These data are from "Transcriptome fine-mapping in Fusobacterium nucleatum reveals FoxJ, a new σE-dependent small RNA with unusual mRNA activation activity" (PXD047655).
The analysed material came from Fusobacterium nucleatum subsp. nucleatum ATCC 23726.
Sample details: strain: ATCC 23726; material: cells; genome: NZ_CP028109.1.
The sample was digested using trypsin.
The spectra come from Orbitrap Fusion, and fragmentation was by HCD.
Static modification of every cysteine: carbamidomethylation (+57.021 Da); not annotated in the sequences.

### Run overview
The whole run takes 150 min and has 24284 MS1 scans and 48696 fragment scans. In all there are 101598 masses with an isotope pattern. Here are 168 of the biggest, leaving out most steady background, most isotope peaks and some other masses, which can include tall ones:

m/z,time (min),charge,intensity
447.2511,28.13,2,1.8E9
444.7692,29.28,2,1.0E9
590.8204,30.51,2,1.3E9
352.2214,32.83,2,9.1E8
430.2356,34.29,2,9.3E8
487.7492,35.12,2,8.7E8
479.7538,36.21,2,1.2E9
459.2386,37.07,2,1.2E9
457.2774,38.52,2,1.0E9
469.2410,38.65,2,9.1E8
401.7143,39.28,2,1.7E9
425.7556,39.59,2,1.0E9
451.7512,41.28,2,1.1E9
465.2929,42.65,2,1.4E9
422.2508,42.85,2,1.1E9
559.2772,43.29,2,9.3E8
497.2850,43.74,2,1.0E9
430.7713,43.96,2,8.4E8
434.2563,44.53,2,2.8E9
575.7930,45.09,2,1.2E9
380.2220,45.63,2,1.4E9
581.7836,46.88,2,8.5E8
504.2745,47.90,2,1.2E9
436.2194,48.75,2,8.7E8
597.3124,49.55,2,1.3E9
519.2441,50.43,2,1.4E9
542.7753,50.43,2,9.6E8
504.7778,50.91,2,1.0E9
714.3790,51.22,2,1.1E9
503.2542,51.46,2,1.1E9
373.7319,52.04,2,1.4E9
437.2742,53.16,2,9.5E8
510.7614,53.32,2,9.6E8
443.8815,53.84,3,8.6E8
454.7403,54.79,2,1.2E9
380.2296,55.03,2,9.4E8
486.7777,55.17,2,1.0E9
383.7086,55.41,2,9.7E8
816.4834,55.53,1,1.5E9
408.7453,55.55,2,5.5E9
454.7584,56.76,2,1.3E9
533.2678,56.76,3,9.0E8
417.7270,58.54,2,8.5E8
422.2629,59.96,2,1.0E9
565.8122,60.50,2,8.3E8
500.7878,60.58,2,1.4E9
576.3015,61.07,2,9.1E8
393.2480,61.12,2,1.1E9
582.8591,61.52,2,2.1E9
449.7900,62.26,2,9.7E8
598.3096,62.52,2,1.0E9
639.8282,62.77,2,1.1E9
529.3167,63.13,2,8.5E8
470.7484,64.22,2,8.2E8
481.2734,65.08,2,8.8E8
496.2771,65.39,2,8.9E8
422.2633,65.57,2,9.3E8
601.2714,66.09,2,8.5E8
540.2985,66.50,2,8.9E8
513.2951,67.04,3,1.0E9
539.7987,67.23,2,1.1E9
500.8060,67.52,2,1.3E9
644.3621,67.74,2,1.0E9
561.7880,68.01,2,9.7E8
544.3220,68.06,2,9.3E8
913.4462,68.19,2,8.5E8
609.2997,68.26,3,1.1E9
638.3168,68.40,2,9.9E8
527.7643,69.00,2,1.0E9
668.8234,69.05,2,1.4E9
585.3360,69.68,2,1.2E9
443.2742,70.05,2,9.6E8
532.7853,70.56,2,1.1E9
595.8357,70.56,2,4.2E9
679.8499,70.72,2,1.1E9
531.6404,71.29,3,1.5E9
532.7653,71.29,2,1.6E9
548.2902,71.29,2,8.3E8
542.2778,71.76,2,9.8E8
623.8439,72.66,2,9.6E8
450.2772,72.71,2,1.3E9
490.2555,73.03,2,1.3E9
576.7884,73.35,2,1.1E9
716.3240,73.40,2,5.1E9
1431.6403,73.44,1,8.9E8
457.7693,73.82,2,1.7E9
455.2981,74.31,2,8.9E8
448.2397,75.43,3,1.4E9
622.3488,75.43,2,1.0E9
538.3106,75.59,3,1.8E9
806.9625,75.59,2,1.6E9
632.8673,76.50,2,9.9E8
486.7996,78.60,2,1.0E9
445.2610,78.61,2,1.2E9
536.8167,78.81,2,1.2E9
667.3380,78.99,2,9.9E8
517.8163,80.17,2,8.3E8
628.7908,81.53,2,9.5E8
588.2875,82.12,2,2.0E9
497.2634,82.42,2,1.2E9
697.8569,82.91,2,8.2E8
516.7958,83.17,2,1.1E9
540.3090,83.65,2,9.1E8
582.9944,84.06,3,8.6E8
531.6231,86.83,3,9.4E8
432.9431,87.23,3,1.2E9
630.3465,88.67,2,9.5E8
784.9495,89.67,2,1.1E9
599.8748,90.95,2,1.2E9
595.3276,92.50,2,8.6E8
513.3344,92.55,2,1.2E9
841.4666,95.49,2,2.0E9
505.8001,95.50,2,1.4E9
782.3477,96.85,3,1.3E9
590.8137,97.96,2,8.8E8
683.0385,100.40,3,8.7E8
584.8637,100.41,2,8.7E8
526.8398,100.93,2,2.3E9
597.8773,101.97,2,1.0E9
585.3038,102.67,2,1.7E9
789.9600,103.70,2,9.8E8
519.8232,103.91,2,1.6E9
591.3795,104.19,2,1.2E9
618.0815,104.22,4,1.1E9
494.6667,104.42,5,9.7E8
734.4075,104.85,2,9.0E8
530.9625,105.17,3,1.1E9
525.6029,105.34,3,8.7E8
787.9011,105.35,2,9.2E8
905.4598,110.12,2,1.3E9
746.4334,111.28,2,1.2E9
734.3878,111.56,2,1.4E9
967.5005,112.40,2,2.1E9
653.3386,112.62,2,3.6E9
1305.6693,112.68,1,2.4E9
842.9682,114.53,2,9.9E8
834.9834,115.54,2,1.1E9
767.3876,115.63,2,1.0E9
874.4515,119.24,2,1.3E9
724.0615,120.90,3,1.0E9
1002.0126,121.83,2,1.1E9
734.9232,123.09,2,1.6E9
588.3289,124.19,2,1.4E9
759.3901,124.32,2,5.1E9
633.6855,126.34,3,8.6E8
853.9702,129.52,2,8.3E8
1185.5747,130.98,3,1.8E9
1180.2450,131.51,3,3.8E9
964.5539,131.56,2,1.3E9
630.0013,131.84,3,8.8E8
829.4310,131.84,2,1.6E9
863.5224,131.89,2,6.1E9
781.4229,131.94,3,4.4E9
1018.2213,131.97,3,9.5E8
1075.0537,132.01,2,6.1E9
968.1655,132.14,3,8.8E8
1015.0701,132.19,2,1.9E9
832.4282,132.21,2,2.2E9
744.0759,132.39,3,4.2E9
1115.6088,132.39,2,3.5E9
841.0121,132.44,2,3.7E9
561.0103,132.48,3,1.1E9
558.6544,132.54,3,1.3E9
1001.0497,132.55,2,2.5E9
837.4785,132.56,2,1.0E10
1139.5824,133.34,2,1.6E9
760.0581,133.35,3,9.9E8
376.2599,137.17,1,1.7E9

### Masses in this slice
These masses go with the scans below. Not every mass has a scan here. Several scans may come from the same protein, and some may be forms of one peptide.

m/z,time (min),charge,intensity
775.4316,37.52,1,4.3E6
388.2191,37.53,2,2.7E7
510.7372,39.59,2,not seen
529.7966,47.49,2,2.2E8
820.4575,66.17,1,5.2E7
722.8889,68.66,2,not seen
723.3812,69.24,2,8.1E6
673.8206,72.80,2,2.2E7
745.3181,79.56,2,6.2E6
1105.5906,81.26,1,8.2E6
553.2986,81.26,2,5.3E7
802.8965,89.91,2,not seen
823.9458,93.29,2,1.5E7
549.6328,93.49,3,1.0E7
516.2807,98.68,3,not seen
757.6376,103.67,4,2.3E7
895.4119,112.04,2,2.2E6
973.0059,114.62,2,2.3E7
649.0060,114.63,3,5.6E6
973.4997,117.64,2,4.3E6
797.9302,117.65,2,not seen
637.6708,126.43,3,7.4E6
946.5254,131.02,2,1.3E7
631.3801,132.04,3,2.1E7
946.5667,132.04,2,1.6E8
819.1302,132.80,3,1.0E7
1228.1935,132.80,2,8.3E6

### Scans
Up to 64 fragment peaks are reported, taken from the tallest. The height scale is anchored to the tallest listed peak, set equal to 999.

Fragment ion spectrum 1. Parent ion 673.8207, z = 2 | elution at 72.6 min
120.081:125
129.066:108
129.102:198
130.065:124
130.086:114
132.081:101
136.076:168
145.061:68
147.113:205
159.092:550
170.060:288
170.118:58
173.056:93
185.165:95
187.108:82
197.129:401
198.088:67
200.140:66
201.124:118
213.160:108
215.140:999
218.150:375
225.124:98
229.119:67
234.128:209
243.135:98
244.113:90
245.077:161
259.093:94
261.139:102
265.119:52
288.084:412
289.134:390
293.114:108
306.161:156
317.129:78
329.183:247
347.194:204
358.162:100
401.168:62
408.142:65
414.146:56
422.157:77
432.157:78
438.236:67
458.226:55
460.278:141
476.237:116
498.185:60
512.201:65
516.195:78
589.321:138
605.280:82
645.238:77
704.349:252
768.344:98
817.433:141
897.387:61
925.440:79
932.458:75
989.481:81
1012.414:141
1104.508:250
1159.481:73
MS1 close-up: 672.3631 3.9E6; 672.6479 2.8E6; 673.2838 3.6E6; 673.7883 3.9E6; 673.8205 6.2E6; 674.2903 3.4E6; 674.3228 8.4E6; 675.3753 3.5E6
Best hit: EIN(+0.98)GDLDELEAK (99%)
From: Glucokinase (HMPREF0397_1096, D5RD11)
Matched peaks: 147.113 -> y1; 218.150 -> y2; 347.194 -> y3; 460.278 -> y4; 589.321 -> y5; 704.349 -> y6; 817.433 -> y7; 932.458 -> y8; 989.481 -> y9; 1104.508 -> y10; 243.135 -> b2; 358.162 -> b3; 129.102 -> y1-H2O; 130.086 -> y1-NH3; 200.140 -> y2-H2O; 201.124 -> y2-NH3; 329.183 -> y3-H2O; 225.124 -> b2-H2O; 512.201 -> b5-H2O; 215.140 -> a2; 288.084 -> N(+0.98)GD internal; 401.168 -> IN(+0.98)GD internal

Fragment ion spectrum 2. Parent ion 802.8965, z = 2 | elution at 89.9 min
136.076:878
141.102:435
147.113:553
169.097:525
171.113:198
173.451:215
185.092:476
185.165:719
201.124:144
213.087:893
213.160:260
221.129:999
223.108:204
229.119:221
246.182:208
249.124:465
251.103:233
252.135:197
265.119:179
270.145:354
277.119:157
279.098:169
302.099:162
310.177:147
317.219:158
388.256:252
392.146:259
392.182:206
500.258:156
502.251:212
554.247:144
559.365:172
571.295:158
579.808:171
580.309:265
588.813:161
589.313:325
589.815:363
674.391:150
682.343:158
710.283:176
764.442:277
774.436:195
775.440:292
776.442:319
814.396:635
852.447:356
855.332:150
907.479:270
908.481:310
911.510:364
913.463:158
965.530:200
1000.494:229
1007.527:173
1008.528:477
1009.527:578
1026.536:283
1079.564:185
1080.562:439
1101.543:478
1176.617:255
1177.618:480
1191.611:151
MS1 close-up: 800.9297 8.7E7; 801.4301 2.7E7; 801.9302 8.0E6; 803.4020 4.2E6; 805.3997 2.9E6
Best hit: TFFEDIGLKDEYK (70%) / TFFEDLGLKDEYK (30%)
I/L variants: identical fragment masses.
From: Shikimate dehydrogenase (NADP(+)) (aroE, D5RE32)
Matched peaks, taking the likeliest candidate: 147.113 -> y1; 310.177 -> y2; 554.247 -> y4; 682.343 -> y5; 852.447 -> y7; 965.530 -> y8; 1080.562 -> y9; 249.124 -> b2; 221.129 -> a2; 392.146 -> FED internal; 136.076 -> Y immonium

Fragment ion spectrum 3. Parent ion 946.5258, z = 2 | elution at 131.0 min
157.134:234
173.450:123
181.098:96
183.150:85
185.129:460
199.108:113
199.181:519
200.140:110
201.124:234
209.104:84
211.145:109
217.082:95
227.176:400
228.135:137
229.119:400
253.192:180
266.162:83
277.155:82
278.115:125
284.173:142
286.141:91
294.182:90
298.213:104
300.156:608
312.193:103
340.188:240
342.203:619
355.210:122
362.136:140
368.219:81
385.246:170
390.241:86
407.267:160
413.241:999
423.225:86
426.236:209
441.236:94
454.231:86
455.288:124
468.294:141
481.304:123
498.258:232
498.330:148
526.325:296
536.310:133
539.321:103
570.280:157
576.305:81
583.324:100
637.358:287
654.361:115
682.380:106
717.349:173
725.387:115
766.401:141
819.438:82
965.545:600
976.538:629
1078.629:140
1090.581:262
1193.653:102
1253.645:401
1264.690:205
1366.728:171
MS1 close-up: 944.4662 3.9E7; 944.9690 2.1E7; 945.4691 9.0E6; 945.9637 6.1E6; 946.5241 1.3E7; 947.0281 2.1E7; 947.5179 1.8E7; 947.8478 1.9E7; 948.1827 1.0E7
Best hit: IAIDLIYNPLETEFLK (98%)
From: Shikimate dehydrogenase (NADP(+)) (aroE, D5RE32)
Matched peaks: 407.267 -> y3; 536.310 -> y4; 637.358 -> y5; 766.401 -> y6; 976.538 -> y8; 1090.581 -> y9; 1253.645 -> y10; 1366.728 -> y11; 185.129 -> b2; 298.213 -> b3; 413.241 -> b4; 526.325 -> b5; 390.241 -> y3-NH3; 157.134 -> a2; 385.246 -> a4; 498.330 -> a5; 300.156 -> AID internal; 340.188 -> PLE internal; 342.203 -> IDL internal; 441.236 -> PLET internal; 454.231 -> NPLE internal; 455.288 -> IDLI internal; 570.280 -> PLETE internal; 717.349 -> PLETEF internal

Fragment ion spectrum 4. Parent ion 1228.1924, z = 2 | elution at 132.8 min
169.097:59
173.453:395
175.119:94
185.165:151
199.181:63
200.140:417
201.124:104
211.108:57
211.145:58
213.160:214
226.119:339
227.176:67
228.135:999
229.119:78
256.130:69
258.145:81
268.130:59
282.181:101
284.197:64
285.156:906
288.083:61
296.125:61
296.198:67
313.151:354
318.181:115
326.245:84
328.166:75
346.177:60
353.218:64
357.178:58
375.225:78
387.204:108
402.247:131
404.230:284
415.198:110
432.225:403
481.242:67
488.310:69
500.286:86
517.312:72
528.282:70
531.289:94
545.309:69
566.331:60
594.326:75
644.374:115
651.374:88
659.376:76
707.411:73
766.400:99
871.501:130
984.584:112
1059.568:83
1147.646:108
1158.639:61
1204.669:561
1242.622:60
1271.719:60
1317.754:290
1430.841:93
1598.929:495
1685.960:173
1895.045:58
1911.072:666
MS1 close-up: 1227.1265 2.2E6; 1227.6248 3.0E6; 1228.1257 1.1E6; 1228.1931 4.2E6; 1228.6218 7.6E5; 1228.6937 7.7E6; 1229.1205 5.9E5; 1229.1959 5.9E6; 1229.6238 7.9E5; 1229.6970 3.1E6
Best hit: NIGFIPQSPALLGYLNILENIR (99%)
From: ABC transporter, ATP-binding protein (HMPREF0397_0843, D5RCA8)
Matched peaks: 175.119 -> y1; 402.247 -> y3; 531.289 -> y4; 644.374 -> y5; 871.501 -> y7; 984.584 -> y8; 1147.646 -> y9; 1204.669 -> y10; 1317.754 -> y11; 659.376 -> y11^2; 1430.841 -> y12; 1598.929 -> y14; 1685.960 -> y15; 1911.072 -> y17; 228.135 -> b2; 285.156 -> b3; 432.225 -> b4; 545.309 -> b5; 707.411 -> y12-NH3^2; 211.108 -> b2-NH3; 268.130 -> b3-NH3; 415.198 -> b4-NH3; 528.282 -> b5-NH3; 200.140 -> a2; 404.230 -> a4; 517.312 -> a5; 169.097 -> PA internal; 199.181 -> LL-CO internal; 211.145 -> IP internal; 226.119 -> PQ internal; 227.176 -> LL internal; 256.130 -> SPA internal; 282.181 -> PAL internal; 284.197 -> LLG internal; 313.151 -> PQS internal; 318.181 -> IGF internal; 357.178 -> LEN internal; 481.242 -> PQSPA internal; 594.326 -> PQSPAL internal

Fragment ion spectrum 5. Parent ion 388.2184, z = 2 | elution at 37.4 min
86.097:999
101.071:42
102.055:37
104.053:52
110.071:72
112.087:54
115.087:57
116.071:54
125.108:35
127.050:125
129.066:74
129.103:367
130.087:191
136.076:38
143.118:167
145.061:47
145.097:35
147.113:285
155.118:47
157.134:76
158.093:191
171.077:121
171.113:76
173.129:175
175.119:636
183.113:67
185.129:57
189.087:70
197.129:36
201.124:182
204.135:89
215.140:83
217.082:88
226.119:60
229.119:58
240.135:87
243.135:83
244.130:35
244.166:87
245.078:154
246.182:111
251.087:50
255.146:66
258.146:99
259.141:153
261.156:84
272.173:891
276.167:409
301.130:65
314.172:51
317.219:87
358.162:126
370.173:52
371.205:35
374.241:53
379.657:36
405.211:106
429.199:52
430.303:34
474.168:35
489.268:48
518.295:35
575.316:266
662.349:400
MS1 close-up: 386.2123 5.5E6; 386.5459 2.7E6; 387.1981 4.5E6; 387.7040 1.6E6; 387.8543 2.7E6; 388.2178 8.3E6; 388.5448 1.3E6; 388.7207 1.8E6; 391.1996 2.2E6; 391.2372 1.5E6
Best hit: LSGIETR (99%)
From: Glucokinase (HMPREF0397_1096, D5RD11)
Matched peaks: 175.119 -> y1; 276.167 -> y2; 405.211 -> y3; 518.295 -> y4; 575.316 -> y5; 662.349 -> y6; 201.124 -> b2; 258.146 -> b3; 158.093 -> y1-NH3; 259.141 -> y2-NH3; 183.113 -> b2-H2O; 240.135 -> b3-H2O; 173.129 -> a2; 127.050 -> SG-H2O internal; 143.118 -> GI-CO internal; 145.061 -> SG internal; 171.113 -> GI internal; 215.140 -> IE-CO internal; 243.135 -> IE internal; 86.097 -> L/I immonium; 102.055 -> E immonium; 112.087 -> R-NH3 immonium

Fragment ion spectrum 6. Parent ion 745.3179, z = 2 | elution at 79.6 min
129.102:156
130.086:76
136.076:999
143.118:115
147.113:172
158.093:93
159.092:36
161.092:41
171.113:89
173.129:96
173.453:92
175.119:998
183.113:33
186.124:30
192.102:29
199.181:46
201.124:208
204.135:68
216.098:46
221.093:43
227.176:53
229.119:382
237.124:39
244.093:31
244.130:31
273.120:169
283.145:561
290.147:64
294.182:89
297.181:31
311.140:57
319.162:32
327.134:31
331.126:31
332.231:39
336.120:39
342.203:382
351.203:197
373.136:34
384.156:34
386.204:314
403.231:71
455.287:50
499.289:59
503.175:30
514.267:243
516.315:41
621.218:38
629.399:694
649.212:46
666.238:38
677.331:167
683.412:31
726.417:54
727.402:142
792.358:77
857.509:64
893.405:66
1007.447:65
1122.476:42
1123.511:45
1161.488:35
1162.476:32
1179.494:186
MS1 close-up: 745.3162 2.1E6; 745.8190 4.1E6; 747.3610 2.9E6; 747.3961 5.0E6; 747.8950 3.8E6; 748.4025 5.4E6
Best hit: FYGDNTDYYGFK (99%)
From: Shikimate dehydrogenase (NADP(+)) (aroE, D5RE32)
Matched peaks: 147.113 -> y1; 294.182 -> y2; 351.203 -> y3; 514.267 -> y4; 677.331 -> y5; 792.358 -> y6; 893.405 -> y7; 1007.447 -> y8; 1122.476 -> y9; 1179.494 -> y10; 311.140 -> b2; 129.102 -> y1-H2O; 130.086 -> y1-NH3; 1161.488 -> y10-H2O; 1162.476 -> y10-NH3; 283.145 -> a2; 331.126 -> DNT internal; 336.120 -> YGD internal; 384.156 -> YYG internal; 136.076 -> Y immonium

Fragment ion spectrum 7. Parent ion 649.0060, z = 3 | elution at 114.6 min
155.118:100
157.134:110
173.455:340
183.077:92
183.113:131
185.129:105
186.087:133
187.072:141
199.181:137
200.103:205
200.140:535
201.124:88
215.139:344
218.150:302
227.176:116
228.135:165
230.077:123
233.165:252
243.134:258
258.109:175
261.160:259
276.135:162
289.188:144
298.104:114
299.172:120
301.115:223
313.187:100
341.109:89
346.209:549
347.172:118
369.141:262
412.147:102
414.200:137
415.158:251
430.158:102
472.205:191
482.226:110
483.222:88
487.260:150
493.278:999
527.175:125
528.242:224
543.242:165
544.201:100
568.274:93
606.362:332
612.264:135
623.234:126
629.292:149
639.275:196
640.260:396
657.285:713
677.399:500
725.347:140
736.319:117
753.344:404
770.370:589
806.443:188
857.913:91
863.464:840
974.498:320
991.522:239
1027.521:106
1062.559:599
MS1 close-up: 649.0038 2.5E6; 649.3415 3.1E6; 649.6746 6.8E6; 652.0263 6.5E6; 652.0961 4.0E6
Best hit: IENDANIIAQGEAIFGAAK (99%)
From: Glucokinase (HMPREF0397_1096, D5RD11)
Matched peaks: 218.150 -> y2; 289.188 -> y3; 346.209 -> y4; 493.278 -> y5; 606.362 -> y6; 677.399 -> y7; 806.443 -> y8; 863.464 -> y9; 991.522 -> y10; 1062.559 -> y11; 243.134 -> b2; 472.205 -> b4; 543.242 -> b5; 657.285 -> b6; 770.370 -> b7; 200.140 -> y2-H2O; 201.124 -> y2-NH3; 974.498 -> y10-NH3; 487.260 -> y10-H2O^2; 639.275 -> b6-H2O; 640.260 -> b6-NH3; 753.344 -> b7-NH3; 215.139 -> a2; 629.292 -> a6; 157.134 -> IA-CO internal; 185.129 -> IA internal; 186.087 -> AN internal; 187.072 -> DA internal; 199.181 -> II-CO internal; 200.103 -> AQ internal; 227.176 -> II internal; 228.135 -> NI internal; 230.077 -> ND internal; 233.165 -> IF-CO internal; 258.109 -> GEA internal; 261.160 -> IF internal; 276.135 -> FGA internal; 299.172 -> ANI internal; 301.115 -> NDA internal; 313.187 -> IAQ internal; 347.172 -> FGAA internal; 414.200 -> DANI internal; 415.158 -> NDAN internal; 430.158 -> ENDA internal

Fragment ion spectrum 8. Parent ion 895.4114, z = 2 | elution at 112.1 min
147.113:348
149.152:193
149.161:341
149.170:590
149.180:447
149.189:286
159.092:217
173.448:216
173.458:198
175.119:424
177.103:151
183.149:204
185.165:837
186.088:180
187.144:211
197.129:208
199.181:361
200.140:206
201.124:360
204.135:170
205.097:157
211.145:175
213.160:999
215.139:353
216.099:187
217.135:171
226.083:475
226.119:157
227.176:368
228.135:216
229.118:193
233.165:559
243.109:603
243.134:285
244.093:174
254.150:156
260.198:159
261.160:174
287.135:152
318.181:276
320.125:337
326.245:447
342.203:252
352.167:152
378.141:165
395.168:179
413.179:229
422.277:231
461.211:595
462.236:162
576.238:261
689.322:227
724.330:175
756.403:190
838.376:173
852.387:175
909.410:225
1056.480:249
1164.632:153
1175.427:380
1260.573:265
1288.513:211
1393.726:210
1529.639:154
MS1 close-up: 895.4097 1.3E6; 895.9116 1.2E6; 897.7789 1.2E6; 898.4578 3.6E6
Best hit: NQSTVGFFANFDWEK (99%)
From: Glucokinase (HMPREF0397_1096, D5RD11)
Matched peaks: 147.113 -> y1; 462.236 -> y3; 724.330 -> y5; 838.376 -> y6; 909.410 -> y7; 1056.480 -> y8; 1260.573 -> y10; 243.109 -> b2; 226.083 -> b2-NH3; 413.179 -> b4-H2O; 159.092 -> W immonium

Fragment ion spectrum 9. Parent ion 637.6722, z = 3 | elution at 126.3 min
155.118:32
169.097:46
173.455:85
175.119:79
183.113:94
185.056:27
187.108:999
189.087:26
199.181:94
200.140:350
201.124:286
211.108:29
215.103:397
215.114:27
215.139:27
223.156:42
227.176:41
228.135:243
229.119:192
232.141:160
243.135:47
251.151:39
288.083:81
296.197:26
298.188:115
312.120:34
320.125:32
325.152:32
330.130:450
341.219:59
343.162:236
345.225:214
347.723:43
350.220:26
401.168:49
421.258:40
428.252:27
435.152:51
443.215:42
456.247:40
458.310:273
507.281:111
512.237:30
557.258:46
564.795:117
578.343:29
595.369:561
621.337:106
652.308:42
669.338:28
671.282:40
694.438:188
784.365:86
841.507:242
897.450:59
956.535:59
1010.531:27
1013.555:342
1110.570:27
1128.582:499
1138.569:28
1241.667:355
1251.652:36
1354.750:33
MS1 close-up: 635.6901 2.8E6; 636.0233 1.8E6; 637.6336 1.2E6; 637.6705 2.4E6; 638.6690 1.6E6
Best hit: DVDLNILDGDFVHIIGR (99%)
From: ABC transporter, ATP-binding protein (HMPREF0397_0843, D5RCA8)
Matched peaks: 175.119 -> y1; 232.141 -> y2; 345.225 -> y3; 458.310 -> y4; 595.369 -> y5; 298.188 -> y5^2; 694.438 -> y6; 347.723 -> y6^2; 841.507 -> y7; 421.258 -> y7^2; 956.535 -> y8; 1013.555 -> y9; 507.281 -> y9^2; 1128.582 -> y10; 564.795 -> y10^2; 1241.667 -> y11; 621.337 -> y11^2; 1354.750 -> y12; 215.103 -> b2; 330.130 -> b3; 443.215 -> b4; 557.258 -> b5; 215.114 -> y2-NH3; 578.343 -> y5-NH3; 1110.570 -> y10-H2O; 312.120 -> b3-H2O; 187.108 -> a2; 199.181 -> IL-CO internal; 200.140 -> LN-CO internal; 201.124 -> DL-CO internal; 223.156 -> HI-CO internal; 227.176 -> IL internal; 228.135 -> LN internal; 229.119 -> DL internal; 251.151 -> HI internal; 288.083 -> DGD internal; 320.125 -> GDF internal; 341.219 -> LNI internal; 343.162 -> DLN internal; 350.220 -> VHI internal; 401.168 -> LDGD internal; 435.152 -> DGDF internal; 456.247 -> DLNI internal

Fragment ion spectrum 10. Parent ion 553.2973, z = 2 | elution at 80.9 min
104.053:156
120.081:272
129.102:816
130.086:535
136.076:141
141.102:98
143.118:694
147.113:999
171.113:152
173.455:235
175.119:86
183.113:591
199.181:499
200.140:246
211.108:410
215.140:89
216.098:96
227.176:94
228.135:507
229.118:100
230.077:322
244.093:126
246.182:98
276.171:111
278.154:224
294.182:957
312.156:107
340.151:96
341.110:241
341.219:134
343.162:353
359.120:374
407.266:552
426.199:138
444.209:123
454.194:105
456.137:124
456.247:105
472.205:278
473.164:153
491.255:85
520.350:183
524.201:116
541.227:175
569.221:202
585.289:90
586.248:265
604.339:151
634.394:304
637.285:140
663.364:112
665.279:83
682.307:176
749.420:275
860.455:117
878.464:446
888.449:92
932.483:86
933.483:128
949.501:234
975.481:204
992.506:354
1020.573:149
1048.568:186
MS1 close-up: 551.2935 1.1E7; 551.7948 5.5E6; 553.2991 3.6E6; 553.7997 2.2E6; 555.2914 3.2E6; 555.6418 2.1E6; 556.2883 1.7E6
Best hit: LNEDNLLFK (99%)
From: Glucokinase (HMPREF0397_1096, D5RD11)
Matched peaks: 147.113 -> y1; 294.182 -> y2; 407.266 -> y3; 520.350 -> y4; 634.394 -> y5; 749.420 -> y6; 878.464 -> y7; 992.506 -> y8; 228.135 -> b2; 472.205 -> b4; 586.248 -> b5; 129.102 -> y1-H2O; 130.086 -> y1-NH3; 276.171 -> y2-H2O; 860.455 -> y7-H2O; 975.481 -> y8-NH3; 211.108 -> b2-NH3; 340.151 -> b3-NH3; 454.194 -> b4-H2O; 569.221 -> b5-NH3; 682.307 -> b6-NH3; 200.140 -> a2; 444.209 -> a4; 199.181 -> LL-CO internal; 216.098 -> NE-CO internal; 227.176 -> LL internal; 230.077 -> DN internal; 244.093 -> NE internal; 341.110 -> NED-H2O internal; 341.219 -> NLL internal; 343.162 -> DNL internal; 359.120 -> NED internal; 456.247 -> DNLL internal; 473.164 -> NEDN internal; 120.081 -> F immonium

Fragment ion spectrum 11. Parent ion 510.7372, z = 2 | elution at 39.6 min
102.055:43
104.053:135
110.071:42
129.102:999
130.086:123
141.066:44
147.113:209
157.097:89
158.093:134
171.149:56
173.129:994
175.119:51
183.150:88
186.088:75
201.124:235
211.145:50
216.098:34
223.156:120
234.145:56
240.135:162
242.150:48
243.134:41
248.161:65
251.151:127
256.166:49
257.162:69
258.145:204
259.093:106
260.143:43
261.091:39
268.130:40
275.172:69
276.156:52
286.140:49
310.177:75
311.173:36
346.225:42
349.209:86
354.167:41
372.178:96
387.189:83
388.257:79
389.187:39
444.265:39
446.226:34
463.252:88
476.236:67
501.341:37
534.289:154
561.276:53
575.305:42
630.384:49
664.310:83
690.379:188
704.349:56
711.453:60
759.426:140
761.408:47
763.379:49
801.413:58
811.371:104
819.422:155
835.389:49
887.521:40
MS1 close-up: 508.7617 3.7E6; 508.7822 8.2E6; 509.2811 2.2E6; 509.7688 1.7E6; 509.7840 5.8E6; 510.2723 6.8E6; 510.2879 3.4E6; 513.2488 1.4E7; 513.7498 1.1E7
Best hit: NAMEVAEEK (99%)
From: Precorrin-6A reductase (cobK, D5R9Z2)
Matched peaks: 147.113 -> y1; 276.156 -> y2; 476.236 -> y4; 575.305 -> y5; 704.349 -> y6; 835.389 -> y7; 186.088 -> b2; 129.102 -> y1-H2O; 130.086 -> y1-NH3; 258.145 -> y2-H2O; 387.189 -> y3-H2O; 158.093 -> a2; 102.055 -> E immonium; 104.053 -> M immonium
Further peaks fit a co-eluting peptide: MKEEILQK, charge 2, m/z 509.78; its peaks: 260.143 -> b2; 275.172 -> y2; 388.257 -> y3; 389.187 -> b3; 501.341 -> y4; 630.384 -> y5; 759.426 -> y6; 887.521 -> y7

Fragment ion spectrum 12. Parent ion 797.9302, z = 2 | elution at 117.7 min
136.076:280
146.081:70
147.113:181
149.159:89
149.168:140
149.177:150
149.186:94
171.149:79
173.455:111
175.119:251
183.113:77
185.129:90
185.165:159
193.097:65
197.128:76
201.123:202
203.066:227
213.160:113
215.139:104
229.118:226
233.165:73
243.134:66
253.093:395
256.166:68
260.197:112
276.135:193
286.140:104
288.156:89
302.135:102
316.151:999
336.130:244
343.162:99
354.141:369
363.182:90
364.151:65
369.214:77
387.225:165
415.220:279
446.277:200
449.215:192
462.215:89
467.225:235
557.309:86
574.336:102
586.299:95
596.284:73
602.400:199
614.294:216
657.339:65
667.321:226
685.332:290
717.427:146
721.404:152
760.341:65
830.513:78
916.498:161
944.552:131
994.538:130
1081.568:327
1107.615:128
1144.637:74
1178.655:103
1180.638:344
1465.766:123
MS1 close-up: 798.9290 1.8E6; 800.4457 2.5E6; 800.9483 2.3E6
Best hit: SDLVVSSSVFQWIK (99%)
From: Biotin biosynthesis protein BioC (bioC, D5RDM3)
Matched peaks: 147.113 -> y1; 260.197 -> y2; 446.277 -> y3; 574.336 -> y4; 721.404 -> y5; 994.538 -> y8; 1081.568 -> y9; 1180.638 -> y10; 203.066 -> b2; 316.151 -> b3; 415.220 -> b4; 557.309 -> y4-NH3; 288.156 -> a3; 387.225 -> a4; 462.215 -> FQW internal
Further peaks fit a co-eluting peptide: IDGYTDFIGTEAYNLDLSVKR, charge 3, m/z 797.40; its peaks: 175.119 -> y1; 229.118 -> b2; 286.140 -> b3; 602.400 -> y5; 717.427 -> y6; 830.513 -> y7; 944.552 -> y8; 1107.615 -> y9; 1178.655 -> y10; 1465.766 -> y13

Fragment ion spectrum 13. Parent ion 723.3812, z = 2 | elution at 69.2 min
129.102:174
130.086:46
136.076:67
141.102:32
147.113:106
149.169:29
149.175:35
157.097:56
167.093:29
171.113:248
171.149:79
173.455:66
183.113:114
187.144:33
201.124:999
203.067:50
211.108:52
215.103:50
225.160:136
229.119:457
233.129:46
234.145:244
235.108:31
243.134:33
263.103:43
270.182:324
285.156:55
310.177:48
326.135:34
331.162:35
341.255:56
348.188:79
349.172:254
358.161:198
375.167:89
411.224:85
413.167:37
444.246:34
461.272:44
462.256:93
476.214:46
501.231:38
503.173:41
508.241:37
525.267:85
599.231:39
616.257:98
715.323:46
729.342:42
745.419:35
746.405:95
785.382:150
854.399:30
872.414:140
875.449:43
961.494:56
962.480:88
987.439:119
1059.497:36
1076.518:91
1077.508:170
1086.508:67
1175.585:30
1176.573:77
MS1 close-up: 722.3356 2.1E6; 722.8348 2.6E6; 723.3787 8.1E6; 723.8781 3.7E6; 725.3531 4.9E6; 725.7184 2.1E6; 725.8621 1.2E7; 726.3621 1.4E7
Best hit: IGVVDSEGNLIN(+0.98)SK (55%) / IGVVDSEGN(+0.98)LINSK (40%)
Same sequence; the site is what is uncertain.
From: Glucokinase (HMPREF0397_1096, D5RD11)
Matched peaks, taking the likeliest candidate: 147.113 -> y1; 234.145 -> y2; 349.172 -> y3; 462.256 -> y4; 746.405 -> y7; 875.449 -> y8; 962.480 -> y9; 1077.508 -> y10; 1176.573 -> y11; 171.113 -> b2; 270.182 -> b3; 129.102 -> y1-H2O; 130.086 -> y1-NH3; 331.162 -> y3-H2O; 444.246 -> y4-H2O; 1059.497 -> y10-H2O; 285.156 -> GNL internal

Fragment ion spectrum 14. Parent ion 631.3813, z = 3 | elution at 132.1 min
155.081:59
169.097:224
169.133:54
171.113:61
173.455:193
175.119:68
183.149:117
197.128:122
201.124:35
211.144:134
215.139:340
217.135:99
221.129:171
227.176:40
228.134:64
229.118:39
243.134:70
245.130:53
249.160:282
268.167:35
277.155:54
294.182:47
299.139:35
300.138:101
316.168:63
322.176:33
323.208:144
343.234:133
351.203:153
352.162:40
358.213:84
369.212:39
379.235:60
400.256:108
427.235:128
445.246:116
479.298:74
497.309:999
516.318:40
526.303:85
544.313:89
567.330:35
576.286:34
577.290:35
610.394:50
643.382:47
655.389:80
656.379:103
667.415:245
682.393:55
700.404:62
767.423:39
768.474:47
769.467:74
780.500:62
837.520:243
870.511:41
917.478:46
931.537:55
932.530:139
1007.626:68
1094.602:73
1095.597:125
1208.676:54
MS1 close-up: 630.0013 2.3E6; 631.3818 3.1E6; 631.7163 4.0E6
Best hit: EIPLFSVVGIGIGIPGPVK (99%)
From: Glucokinase (HMPREF0397_1096, D5RD11)
Matched peaks: 343.234 -> y3; 400.256 -> y4; 497.309 -> y5; 249.160 -> y5^2; 610.394 -> y6; 667.415 -> y7; 780.500 -> y8; 837.520 -> y9; 1007.626 -> y11; 243.134 -> b2; 322.176 -> b3-H2O; 215.139 -> a2; 155.081 -> PG internal; 169.133 -> PV-CO internal; 171.113 -> GI internal; 183.149 -> IP-CO internal; 197.128 -> PV internal; 211.144 -> IP internal; 228.134 -> GIG internal; 268.167 -> GIP internal; 351.203 -> PGPV internal; 358.213 -> PLF internal; 445.246 -> PLFS internal; 544.313 -> PLFSV internal; 643.382 -> PLFSVV internal

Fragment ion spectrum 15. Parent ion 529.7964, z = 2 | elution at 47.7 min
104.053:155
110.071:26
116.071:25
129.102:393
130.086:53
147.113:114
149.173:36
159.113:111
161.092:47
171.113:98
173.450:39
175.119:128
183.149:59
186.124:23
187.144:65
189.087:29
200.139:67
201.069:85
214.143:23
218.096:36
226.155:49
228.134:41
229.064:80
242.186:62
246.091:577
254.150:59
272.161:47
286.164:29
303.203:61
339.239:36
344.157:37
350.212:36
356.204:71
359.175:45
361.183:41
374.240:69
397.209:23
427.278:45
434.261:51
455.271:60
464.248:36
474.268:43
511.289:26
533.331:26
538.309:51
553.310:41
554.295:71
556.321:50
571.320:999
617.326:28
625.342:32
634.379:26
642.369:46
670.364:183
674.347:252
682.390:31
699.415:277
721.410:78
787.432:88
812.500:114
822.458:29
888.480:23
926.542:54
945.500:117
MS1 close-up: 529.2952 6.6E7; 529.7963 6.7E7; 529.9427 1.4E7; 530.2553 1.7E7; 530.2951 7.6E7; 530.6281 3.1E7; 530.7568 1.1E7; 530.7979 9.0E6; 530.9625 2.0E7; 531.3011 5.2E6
Best hit: IGTLGNEAGVK (99%)
From: Glucokinase (HMPREF0397_1096, D5RD11)
Matched peaks: 147.113 -> y1; 303.203 -> y3; 374.240 -> y4; 617.326 -> y6; 674.347 -> y7; 787.432 -> y8; 888.480 -> y9; 945.500 -> y10; 171.113 -> b2; 272.161 -> b3; 129.102 -> y1-H2O; 130.086 -> y1-NH3; 464.248 -> y10-H2O^2; 254.150 -> b3-H2O
Further peaks fit a co-eluting peptide: MNIKPIGER, charge 2, m/z 529.29; its peaks: 175.119 -> y1; 246.091 -> b2; 359.175 -> b3; 361.183 -> y3; 474.268 -> y4; 571.320 -> y5; 699.415 -> y6; 812.500 -> y7; 926.542 -> y8

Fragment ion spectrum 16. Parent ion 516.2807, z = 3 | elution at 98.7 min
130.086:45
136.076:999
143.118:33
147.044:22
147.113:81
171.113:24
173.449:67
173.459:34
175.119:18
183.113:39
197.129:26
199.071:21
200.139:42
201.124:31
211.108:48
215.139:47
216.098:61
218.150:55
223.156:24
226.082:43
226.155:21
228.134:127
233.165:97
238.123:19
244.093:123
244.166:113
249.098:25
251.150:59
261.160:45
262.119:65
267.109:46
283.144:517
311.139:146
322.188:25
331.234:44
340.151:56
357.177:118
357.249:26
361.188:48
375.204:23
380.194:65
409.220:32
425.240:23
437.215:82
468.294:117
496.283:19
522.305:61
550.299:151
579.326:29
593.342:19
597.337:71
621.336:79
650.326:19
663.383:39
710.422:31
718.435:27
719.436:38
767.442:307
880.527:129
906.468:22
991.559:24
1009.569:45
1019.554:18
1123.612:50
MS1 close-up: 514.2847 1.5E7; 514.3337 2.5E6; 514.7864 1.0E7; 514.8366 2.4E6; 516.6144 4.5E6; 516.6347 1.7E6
Best hit: YFLNELGLEHLAK (99%)
From: ABC transporter, ATP-binding protein (HMPREF0397_0843, D5RCA8)
Matched peaks: 147.113 -> y1; 218.150 -> y2; 331.234 -> y3; 468.294 -> y4; 597.337 -> y5; 710.422 -> y6; 767.442 -> y7; 880.527 -> y8; 1009.569 -> y9; 1123.612 -> y10; 311.139 -> b2; 130.086 -> y1-NH3; 200.139 -> y2-H2O; 201.124 -> y2-NH3; 579.326 -> y5-H2O; 991.559 -> y9-H2O; 496.283 -> y9-H2O^2; 283.144 -> a2; 143.118 -> LG-CO internal; 171.113 -> LG internal; 216.098 -> NE-CO internal; 223.156 -> HL-CO internal; 226.082 -> NE-H2O internal; 228.134 -> LN internal; 233.165 -> FL-CO internal; 244.093 -> NE internal; 249.098 -> EH-H2O internal; 251.150 -> HL internal; 261.160 -> FL internal; 267.109 -> EH internal; 322.188 -> HLA internal; 357.177 -> LNE internal; 375.204 -> FLN internal; 380.194 -> LEH internal; 437.215 -> GLEH internal; 136.076 -> Y immonium

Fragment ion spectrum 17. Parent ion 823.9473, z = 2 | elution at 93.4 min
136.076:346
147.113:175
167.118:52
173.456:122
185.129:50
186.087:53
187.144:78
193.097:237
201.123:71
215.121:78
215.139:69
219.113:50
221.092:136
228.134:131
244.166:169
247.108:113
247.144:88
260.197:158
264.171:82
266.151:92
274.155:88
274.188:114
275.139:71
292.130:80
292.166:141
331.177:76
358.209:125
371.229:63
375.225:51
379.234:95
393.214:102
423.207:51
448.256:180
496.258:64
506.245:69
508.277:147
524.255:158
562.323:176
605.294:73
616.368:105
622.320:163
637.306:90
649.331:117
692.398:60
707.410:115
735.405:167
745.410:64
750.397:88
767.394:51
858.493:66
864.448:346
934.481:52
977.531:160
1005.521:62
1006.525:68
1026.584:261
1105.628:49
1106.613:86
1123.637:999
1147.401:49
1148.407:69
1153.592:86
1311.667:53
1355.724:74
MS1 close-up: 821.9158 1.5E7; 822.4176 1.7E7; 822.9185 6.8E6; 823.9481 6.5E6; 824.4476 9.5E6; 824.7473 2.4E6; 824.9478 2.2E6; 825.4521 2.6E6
Best hit: KYTMPPALENLEIK (99%)
From: Glucokinase (HMPREF0397_1096, D5RD11)
Matched peaks: 147.113 -> y1; 260.197 -> y2; 616.368 -> y5; 745.410 -> y6; 858.493 -> y7; 1026.584 -> y9; 1123.637 -> y10; 562.323 -> y10^2; 1355.724 -> y12; 292.166 -> b2; 393.214 -> b3; 524.255 -> b4; 371.229 -> y3-H2O; 1105.628 -> y10-H2O; 1106.613 -> y10-NH3; 274.155 -> b2-H2O; 275.139 -> b2-NH3; 506.245 -> b4-H2O; 264.171 -> a2; 496.258 -> a4; 185.129 -> AL internal; 228.134 -> NL internal; 266.151 -> PPA internal; 379.234 -> PPAL internal; 508.277 -> PPALE internal; 622.320 -> PPALEN internal; 136.076 -> Y immonium

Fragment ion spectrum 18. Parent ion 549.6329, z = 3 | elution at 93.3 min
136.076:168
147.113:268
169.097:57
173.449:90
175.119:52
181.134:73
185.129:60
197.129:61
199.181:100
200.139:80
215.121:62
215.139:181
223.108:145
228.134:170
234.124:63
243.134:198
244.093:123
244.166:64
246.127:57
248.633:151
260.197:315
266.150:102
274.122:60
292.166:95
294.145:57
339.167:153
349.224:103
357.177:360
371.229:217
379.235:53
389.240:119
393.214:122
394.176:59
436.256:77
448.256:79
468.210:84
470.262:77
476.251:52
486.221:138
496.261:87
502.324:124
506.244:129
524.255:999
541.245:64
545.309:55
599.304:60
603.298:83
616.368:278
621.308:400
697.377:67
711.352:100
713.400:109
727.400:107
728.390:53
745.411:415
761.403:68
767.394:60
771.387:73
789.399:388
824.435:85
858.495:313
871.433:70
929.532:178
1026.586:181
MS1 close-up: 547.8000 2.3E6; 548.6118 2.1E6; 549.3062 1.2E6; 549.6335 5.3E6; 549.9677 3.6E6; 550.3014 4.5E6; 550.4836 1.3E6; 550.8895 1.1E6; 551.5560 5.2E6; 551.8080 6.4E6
Same neutral mass as scan 17, at another charge and at about the same time. Shared peaks include that scan's b3, b4, y1, y2, y5, y6, y7 and y9.
Best hit: KYTMPPALENLEIK (99%)
From: Glucokinase (HMPREF0397_1096, D5RD11)
Matched peaks: 147.113 -> y1; 260.197 -> y2; 389.240 -> y3; 502.324 -> y4; 616.368 -> y5; 745.411 -> y6; 858.495 -> y7; 929.532 -> y8; 1026.586 -> y9; 292.166 -> b2; 393.214 -> b3; 524.255 -> b4; 621.308 -> b5; 789.399 -> b7; 371.229 -> y3-H2O; 727.400 -> y6-H2O; 728.390 -> y6-NH3; 506.244 -> b4-H2O; 603.298 -> b5-H2O; 771.387 -> b7-H2O; 496.261 -> a4; 761.403 -> a7; 169.097 -> PA internal; 185.129 -> AL internal; 200.139 -> NL-CO internal; 215.139 -> LE-CO internal; 228.134 -> NL internal; 243.134 -> LE internal; 244.093 -> EN internal; 266.150 -> PPA internal; 339.167 -> LEN-H2O internal; 357.177 -> LEN internal; 379.235 -> PPAL internal; 470.262 -> LENL internal; 486.221 -> ENLE internal; 136.076 -> Y immonium

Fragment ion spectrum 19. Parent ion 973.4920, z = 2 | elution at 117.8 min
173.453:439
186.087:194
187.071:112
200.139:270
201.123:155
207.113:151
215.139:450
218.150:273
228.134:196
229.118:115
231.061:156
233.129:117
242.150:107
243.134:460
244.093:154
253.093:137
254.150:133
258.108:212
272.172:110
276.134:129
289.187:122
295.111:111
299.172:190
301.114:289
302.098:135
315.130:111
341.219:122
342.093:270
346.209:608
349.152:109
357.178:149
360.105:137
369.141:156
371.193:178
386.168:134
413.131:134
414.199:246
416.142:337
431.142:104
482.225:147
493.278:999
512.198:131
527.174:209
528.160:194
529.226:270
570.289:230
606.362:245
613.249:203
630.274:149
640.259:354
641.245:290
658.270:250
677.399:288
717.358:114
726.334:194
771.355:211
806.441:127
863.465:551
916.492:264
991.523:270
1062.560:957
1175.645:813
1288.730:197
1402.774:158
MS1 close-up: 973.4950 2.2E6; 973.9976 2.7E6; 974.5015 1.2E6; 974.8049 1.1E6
Best hit: IEN(+0.98)DANIIAQGEAIFGAAK (40%) / IENDAN(+0.98)IIAQGEAIFGAAK (30%)
Same sequence; the site is what is uncertain.
From: Glucokinase (HMPREF0397_1096, D5RD11), if the peptide is right
Matched peaks, taking the likeliest candidate: 218.150 -> y2; 289.187 -> y3; 346.209 -> y4; 493.278 -> y5; 606.362 -> y6; 677.399 -> y7; 806.441 -> y8; 863.465 -> y9; 991.523 -> y10; 1062.560 -> y11; 1175.645 -> y12; 1288.730 -> y13; 1402.774 -> y14; 243.134 -> b2; 658.270 -> b6; 771.355 -> b7; 200.139 -> y2-H2O; 201.123 -> y2-NH3; 640.259 -> b6-H2O; 641.245 -> b6-NH3; 215.139 -> a2; 630.274 -> a6; 186.087 -> AN internal; 187.071 -> DA internal; 228.134 -> NI internal; 231.061 -> N(+0.98)D internal; 258.108 -> GEA internal; 276.134 -> FGA internal; 299.172 -> ANI internal; 301.114 -> DAN internal; 302.098 -> N(+0.98)DA internal; 315.130 -> QGE internal; 341.219 -> NII internal; 342.093 -> EN(+0.98)D-H2O internal; 360.105 -> EN(+0.98)D internal; 371.193 -> GEAI internal; 386.168 -> AQGE internal; 414.199 -> DANI internal; 416.142 -> N(+0.98)DAN internal; 431.142 -> EN(+0.98)DA internal

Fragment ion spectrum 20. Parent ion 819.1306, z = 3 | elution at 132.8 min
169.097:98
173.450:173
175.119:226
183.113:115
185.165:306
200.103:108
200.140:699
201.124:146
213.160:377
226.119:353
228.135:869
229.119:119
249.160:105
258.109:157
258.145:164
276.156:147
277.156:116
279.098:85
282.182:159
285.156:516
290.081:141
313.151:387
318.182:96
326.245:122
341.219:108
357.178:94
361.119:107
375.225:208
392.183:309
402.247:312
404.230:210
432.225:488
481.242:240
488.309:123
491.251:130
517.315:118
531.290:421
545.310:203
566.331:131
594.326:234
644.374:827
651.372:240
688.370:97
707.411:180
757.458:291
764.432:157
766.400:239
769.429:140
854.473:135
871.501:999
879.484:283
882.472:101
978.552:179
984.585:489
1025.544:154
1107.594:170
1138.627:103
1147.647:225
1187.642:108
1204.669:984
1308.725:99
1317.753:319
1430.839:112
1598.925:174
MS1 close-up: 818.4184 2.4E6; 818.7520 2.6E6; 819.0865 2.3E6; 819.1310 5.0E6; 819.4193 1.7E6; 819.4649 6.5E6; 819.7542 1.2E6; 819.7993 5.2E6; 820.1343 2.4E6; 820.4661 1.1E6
Same neutral mass as scan 4, at another charge and at about the same time. The peaks in common include that scan's y5, y7, y8, y9, y10, y11, y12 and y14.
Best hit: NIGFIPQSPALLGYLNILENIR (99%)
From: ABC transporter, ATP-binding protein (HMPREF0397_0843, D5RCA8)
Matched peaks: 175.119 -> y1; 402.247 -> y3; 531.290 -> y4; 644.374 -> y5; 757.458 -> y6; 871.501 -> y7; 984.585 -> y8; 1147.647 -> y9; 1204.669 -> y10; 1317.753 -> y11; 1430.839 -> y12; 1598.925 -> y14; 228.135 -> b2; 285.156 -> b3; 432.225 -> b4; 545.310 -> b5; 1025.544 -> b10; 1138.627 -> b11; 1308.725 -> b13; 854.473 -> y7-NH3; 1187.642 -> y10-NH3; 594.326 -> y10-NH3^2; 707.411 -> y12-NH3^2; 200.140 -> a2; 404.230 -> a4; 517.315 -> a5; 169.097 -> PA internal; 226.119 -> PQ internal; 249.160 -> YL-CO internal; 277.156 -> YL internal; 282.182 -> PAL internal; 313.151 -> PQS internal; 318.182 -> IGF internal; 341.219 -> LNI internal; 357.178 -> LEN internal; 481.242 -> PQSPA internal

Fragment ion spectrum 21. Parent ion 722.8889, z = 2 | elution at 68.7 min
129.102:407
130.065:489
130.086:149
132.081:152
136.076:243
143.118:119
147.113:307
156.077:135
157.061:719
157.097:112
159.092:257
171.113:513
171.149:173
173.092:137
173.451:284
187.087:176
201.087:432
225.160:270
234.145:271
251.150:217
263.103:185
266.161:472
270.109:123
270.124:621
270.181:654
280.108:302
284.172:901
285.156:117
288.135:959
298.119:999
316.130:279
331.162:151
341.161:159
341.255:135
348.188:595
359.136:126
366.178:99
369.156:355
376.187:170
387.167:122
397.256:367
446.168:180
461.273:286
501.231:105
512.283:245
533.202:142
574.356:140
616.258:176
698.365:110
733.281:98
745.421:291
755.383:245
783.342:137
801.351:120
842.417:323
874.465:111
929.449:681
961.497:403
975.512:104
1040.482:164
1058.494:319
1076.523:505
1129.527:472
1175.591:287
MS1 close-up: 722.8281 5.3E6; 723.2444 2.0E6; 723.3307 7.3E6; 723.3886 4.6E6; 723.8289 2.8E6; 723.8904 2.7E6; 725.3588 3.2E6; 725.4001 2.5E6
Best hit: IGVVDSEGNLINSK (99%)
From: Glucokinase (HMPREF0397_1096, D5RD11)
Matched peaks: 147.113 -> y1; 234.145 -> y2; 348.188 -> y3; 461.273 -> y4; 574.356 -> y5; 745.421 -> y7; 874.465 -> y8; 961.497 -> y9; 1076.523 -> y10; 1175.591 -> y11; 171.113 -> b2; 270.181 -> b3; 129.102 -> y1-H2O; 130.086 -> y1-NH3; 331.162 -> y3-NH3; 143.118 -> a2; 285.156 -> GNL internal
Further peaks fit a co-eluting peptide: EWAESSGWDIHK, charge 2, m/z 722.83; its peaks: 284.172 -> y2; 316.130 -> b2; 387.167 -> b3; 397.256 -> y3; 512.283 -> y4; 698.365 -> y5; 755.383 -> y6; 842.417 -> y7; 929.449 -> y8; 1058.494 -> y9; 1129.527 -> y10

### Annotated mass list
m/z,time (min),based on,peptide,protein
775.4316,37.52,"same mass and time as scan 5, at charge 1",LSGIETR,Glucokinase (D5RD11)
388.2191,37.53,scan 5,LSGIETR,Glucokinase (D5RD11)
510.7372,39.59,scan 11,NAMEVAEEK,cobK
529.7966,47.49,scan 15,IGTLGNEAGVK,Glucokinase (D5RD11)
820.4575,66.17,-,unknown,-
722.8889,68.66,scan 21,IGVVDSEGNLINSK,Glucokinase (D5RD11)
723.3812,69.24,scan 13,IGVVDSEGNLIN(+0.98)SK (site uncertain),Glucokinase (D5RD11)
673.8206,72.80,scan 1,EIN(+0.98)GDLDELEAK,Glucokinase (D5RD11)
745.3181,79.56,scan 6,FYGDNTDYYGFK,aroE
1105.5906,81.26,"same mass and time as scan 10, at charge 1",LNEDNLLFK,Glucokinase (D5RD11)
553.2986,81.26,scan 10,LNEDNLLFK,Glucokinase (D5RD11)
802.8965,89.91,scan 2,TFFEDIGLKDEYK (I or L uncertain),aroE
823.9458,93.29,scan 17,KYTMPPALENLEIK,Glucokinase (D5RD11)
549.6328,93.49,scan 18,KYTMPPALENLEIK,Glucokinase (D5RD11)
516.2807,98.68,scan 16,YFLNELGLEHLAK,"ABC transporter, ATP-binding protein (D5RCA8)"
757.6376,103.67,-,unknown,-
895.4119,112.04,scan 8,NQSTVGFFANFDWEK,Glucokinase (D5RD11)
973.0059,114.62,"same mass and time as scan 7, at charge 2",IENDANIIAQGEAIFGAAK,Glucokinase (D5RD11)
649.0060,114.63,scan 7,IENDANIIAQGEAIFGAAK,Glucokinase (D5RD11)
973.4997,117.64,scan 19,IEN(+0.98)DANIIAQGEAIFGAAK (only a guess),"Glucokinase (D5RD11), if the peptide is right"
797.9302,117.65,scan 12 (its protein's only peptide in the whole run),SDLVVSSSVFQWIK,bioC (rests on one peptide)
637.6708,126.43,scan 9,DVDLNILDGDFVHIIGR,"ABC transporter, ATP-binding protein (D5RCA8)"
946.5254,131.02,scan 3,IAIDLIYNPLETEFLK,aroE
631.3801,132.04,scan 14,EIPLFSVVGIGIGIPGPVK,Glucokinase (D5RD11)
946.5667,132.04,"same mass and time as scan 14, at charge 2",EIPLFSVVGIGIGIPGPVK,Glucokinase (D5RD11)
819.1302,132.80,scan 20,NIGFIPQSPALLGYLNILENIR,"ABC transporter, ATP-binding protein (D5RCA8)"
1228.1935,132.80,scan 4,NIGFIPQSPALLGYLNILENIR,"ABC transporter, ATP-binding protein (D5RCA8)"

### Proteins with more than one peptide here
- Scans 1, 5, 7, 8, 10, 13, 14, 15, 17, 18 and 21: 9 peptides of Glucokinase (HMPREF0397_1096, D5RD11). These scans cover residues 16-29, 58-91, 102-127, 201-221 and 284-308 of its 315 residues. Scan 19 may belong here too.
- Scans 2, 3 and 6: 3 peptides of Shikimate dehydrogenase (NADP(+)) (aroE, D5RE32). These scans cover residues 22-34, 95-106 and 195-210 of its 267 residues.
- Scans 4, 9, 16 and 20: 3 peptides of ABC transporter, ATP-binding protein (HMPREF0397_0843, D5RCA8). These scans cover residues 23-39, 84-105 and 123-135 of its 223 residues.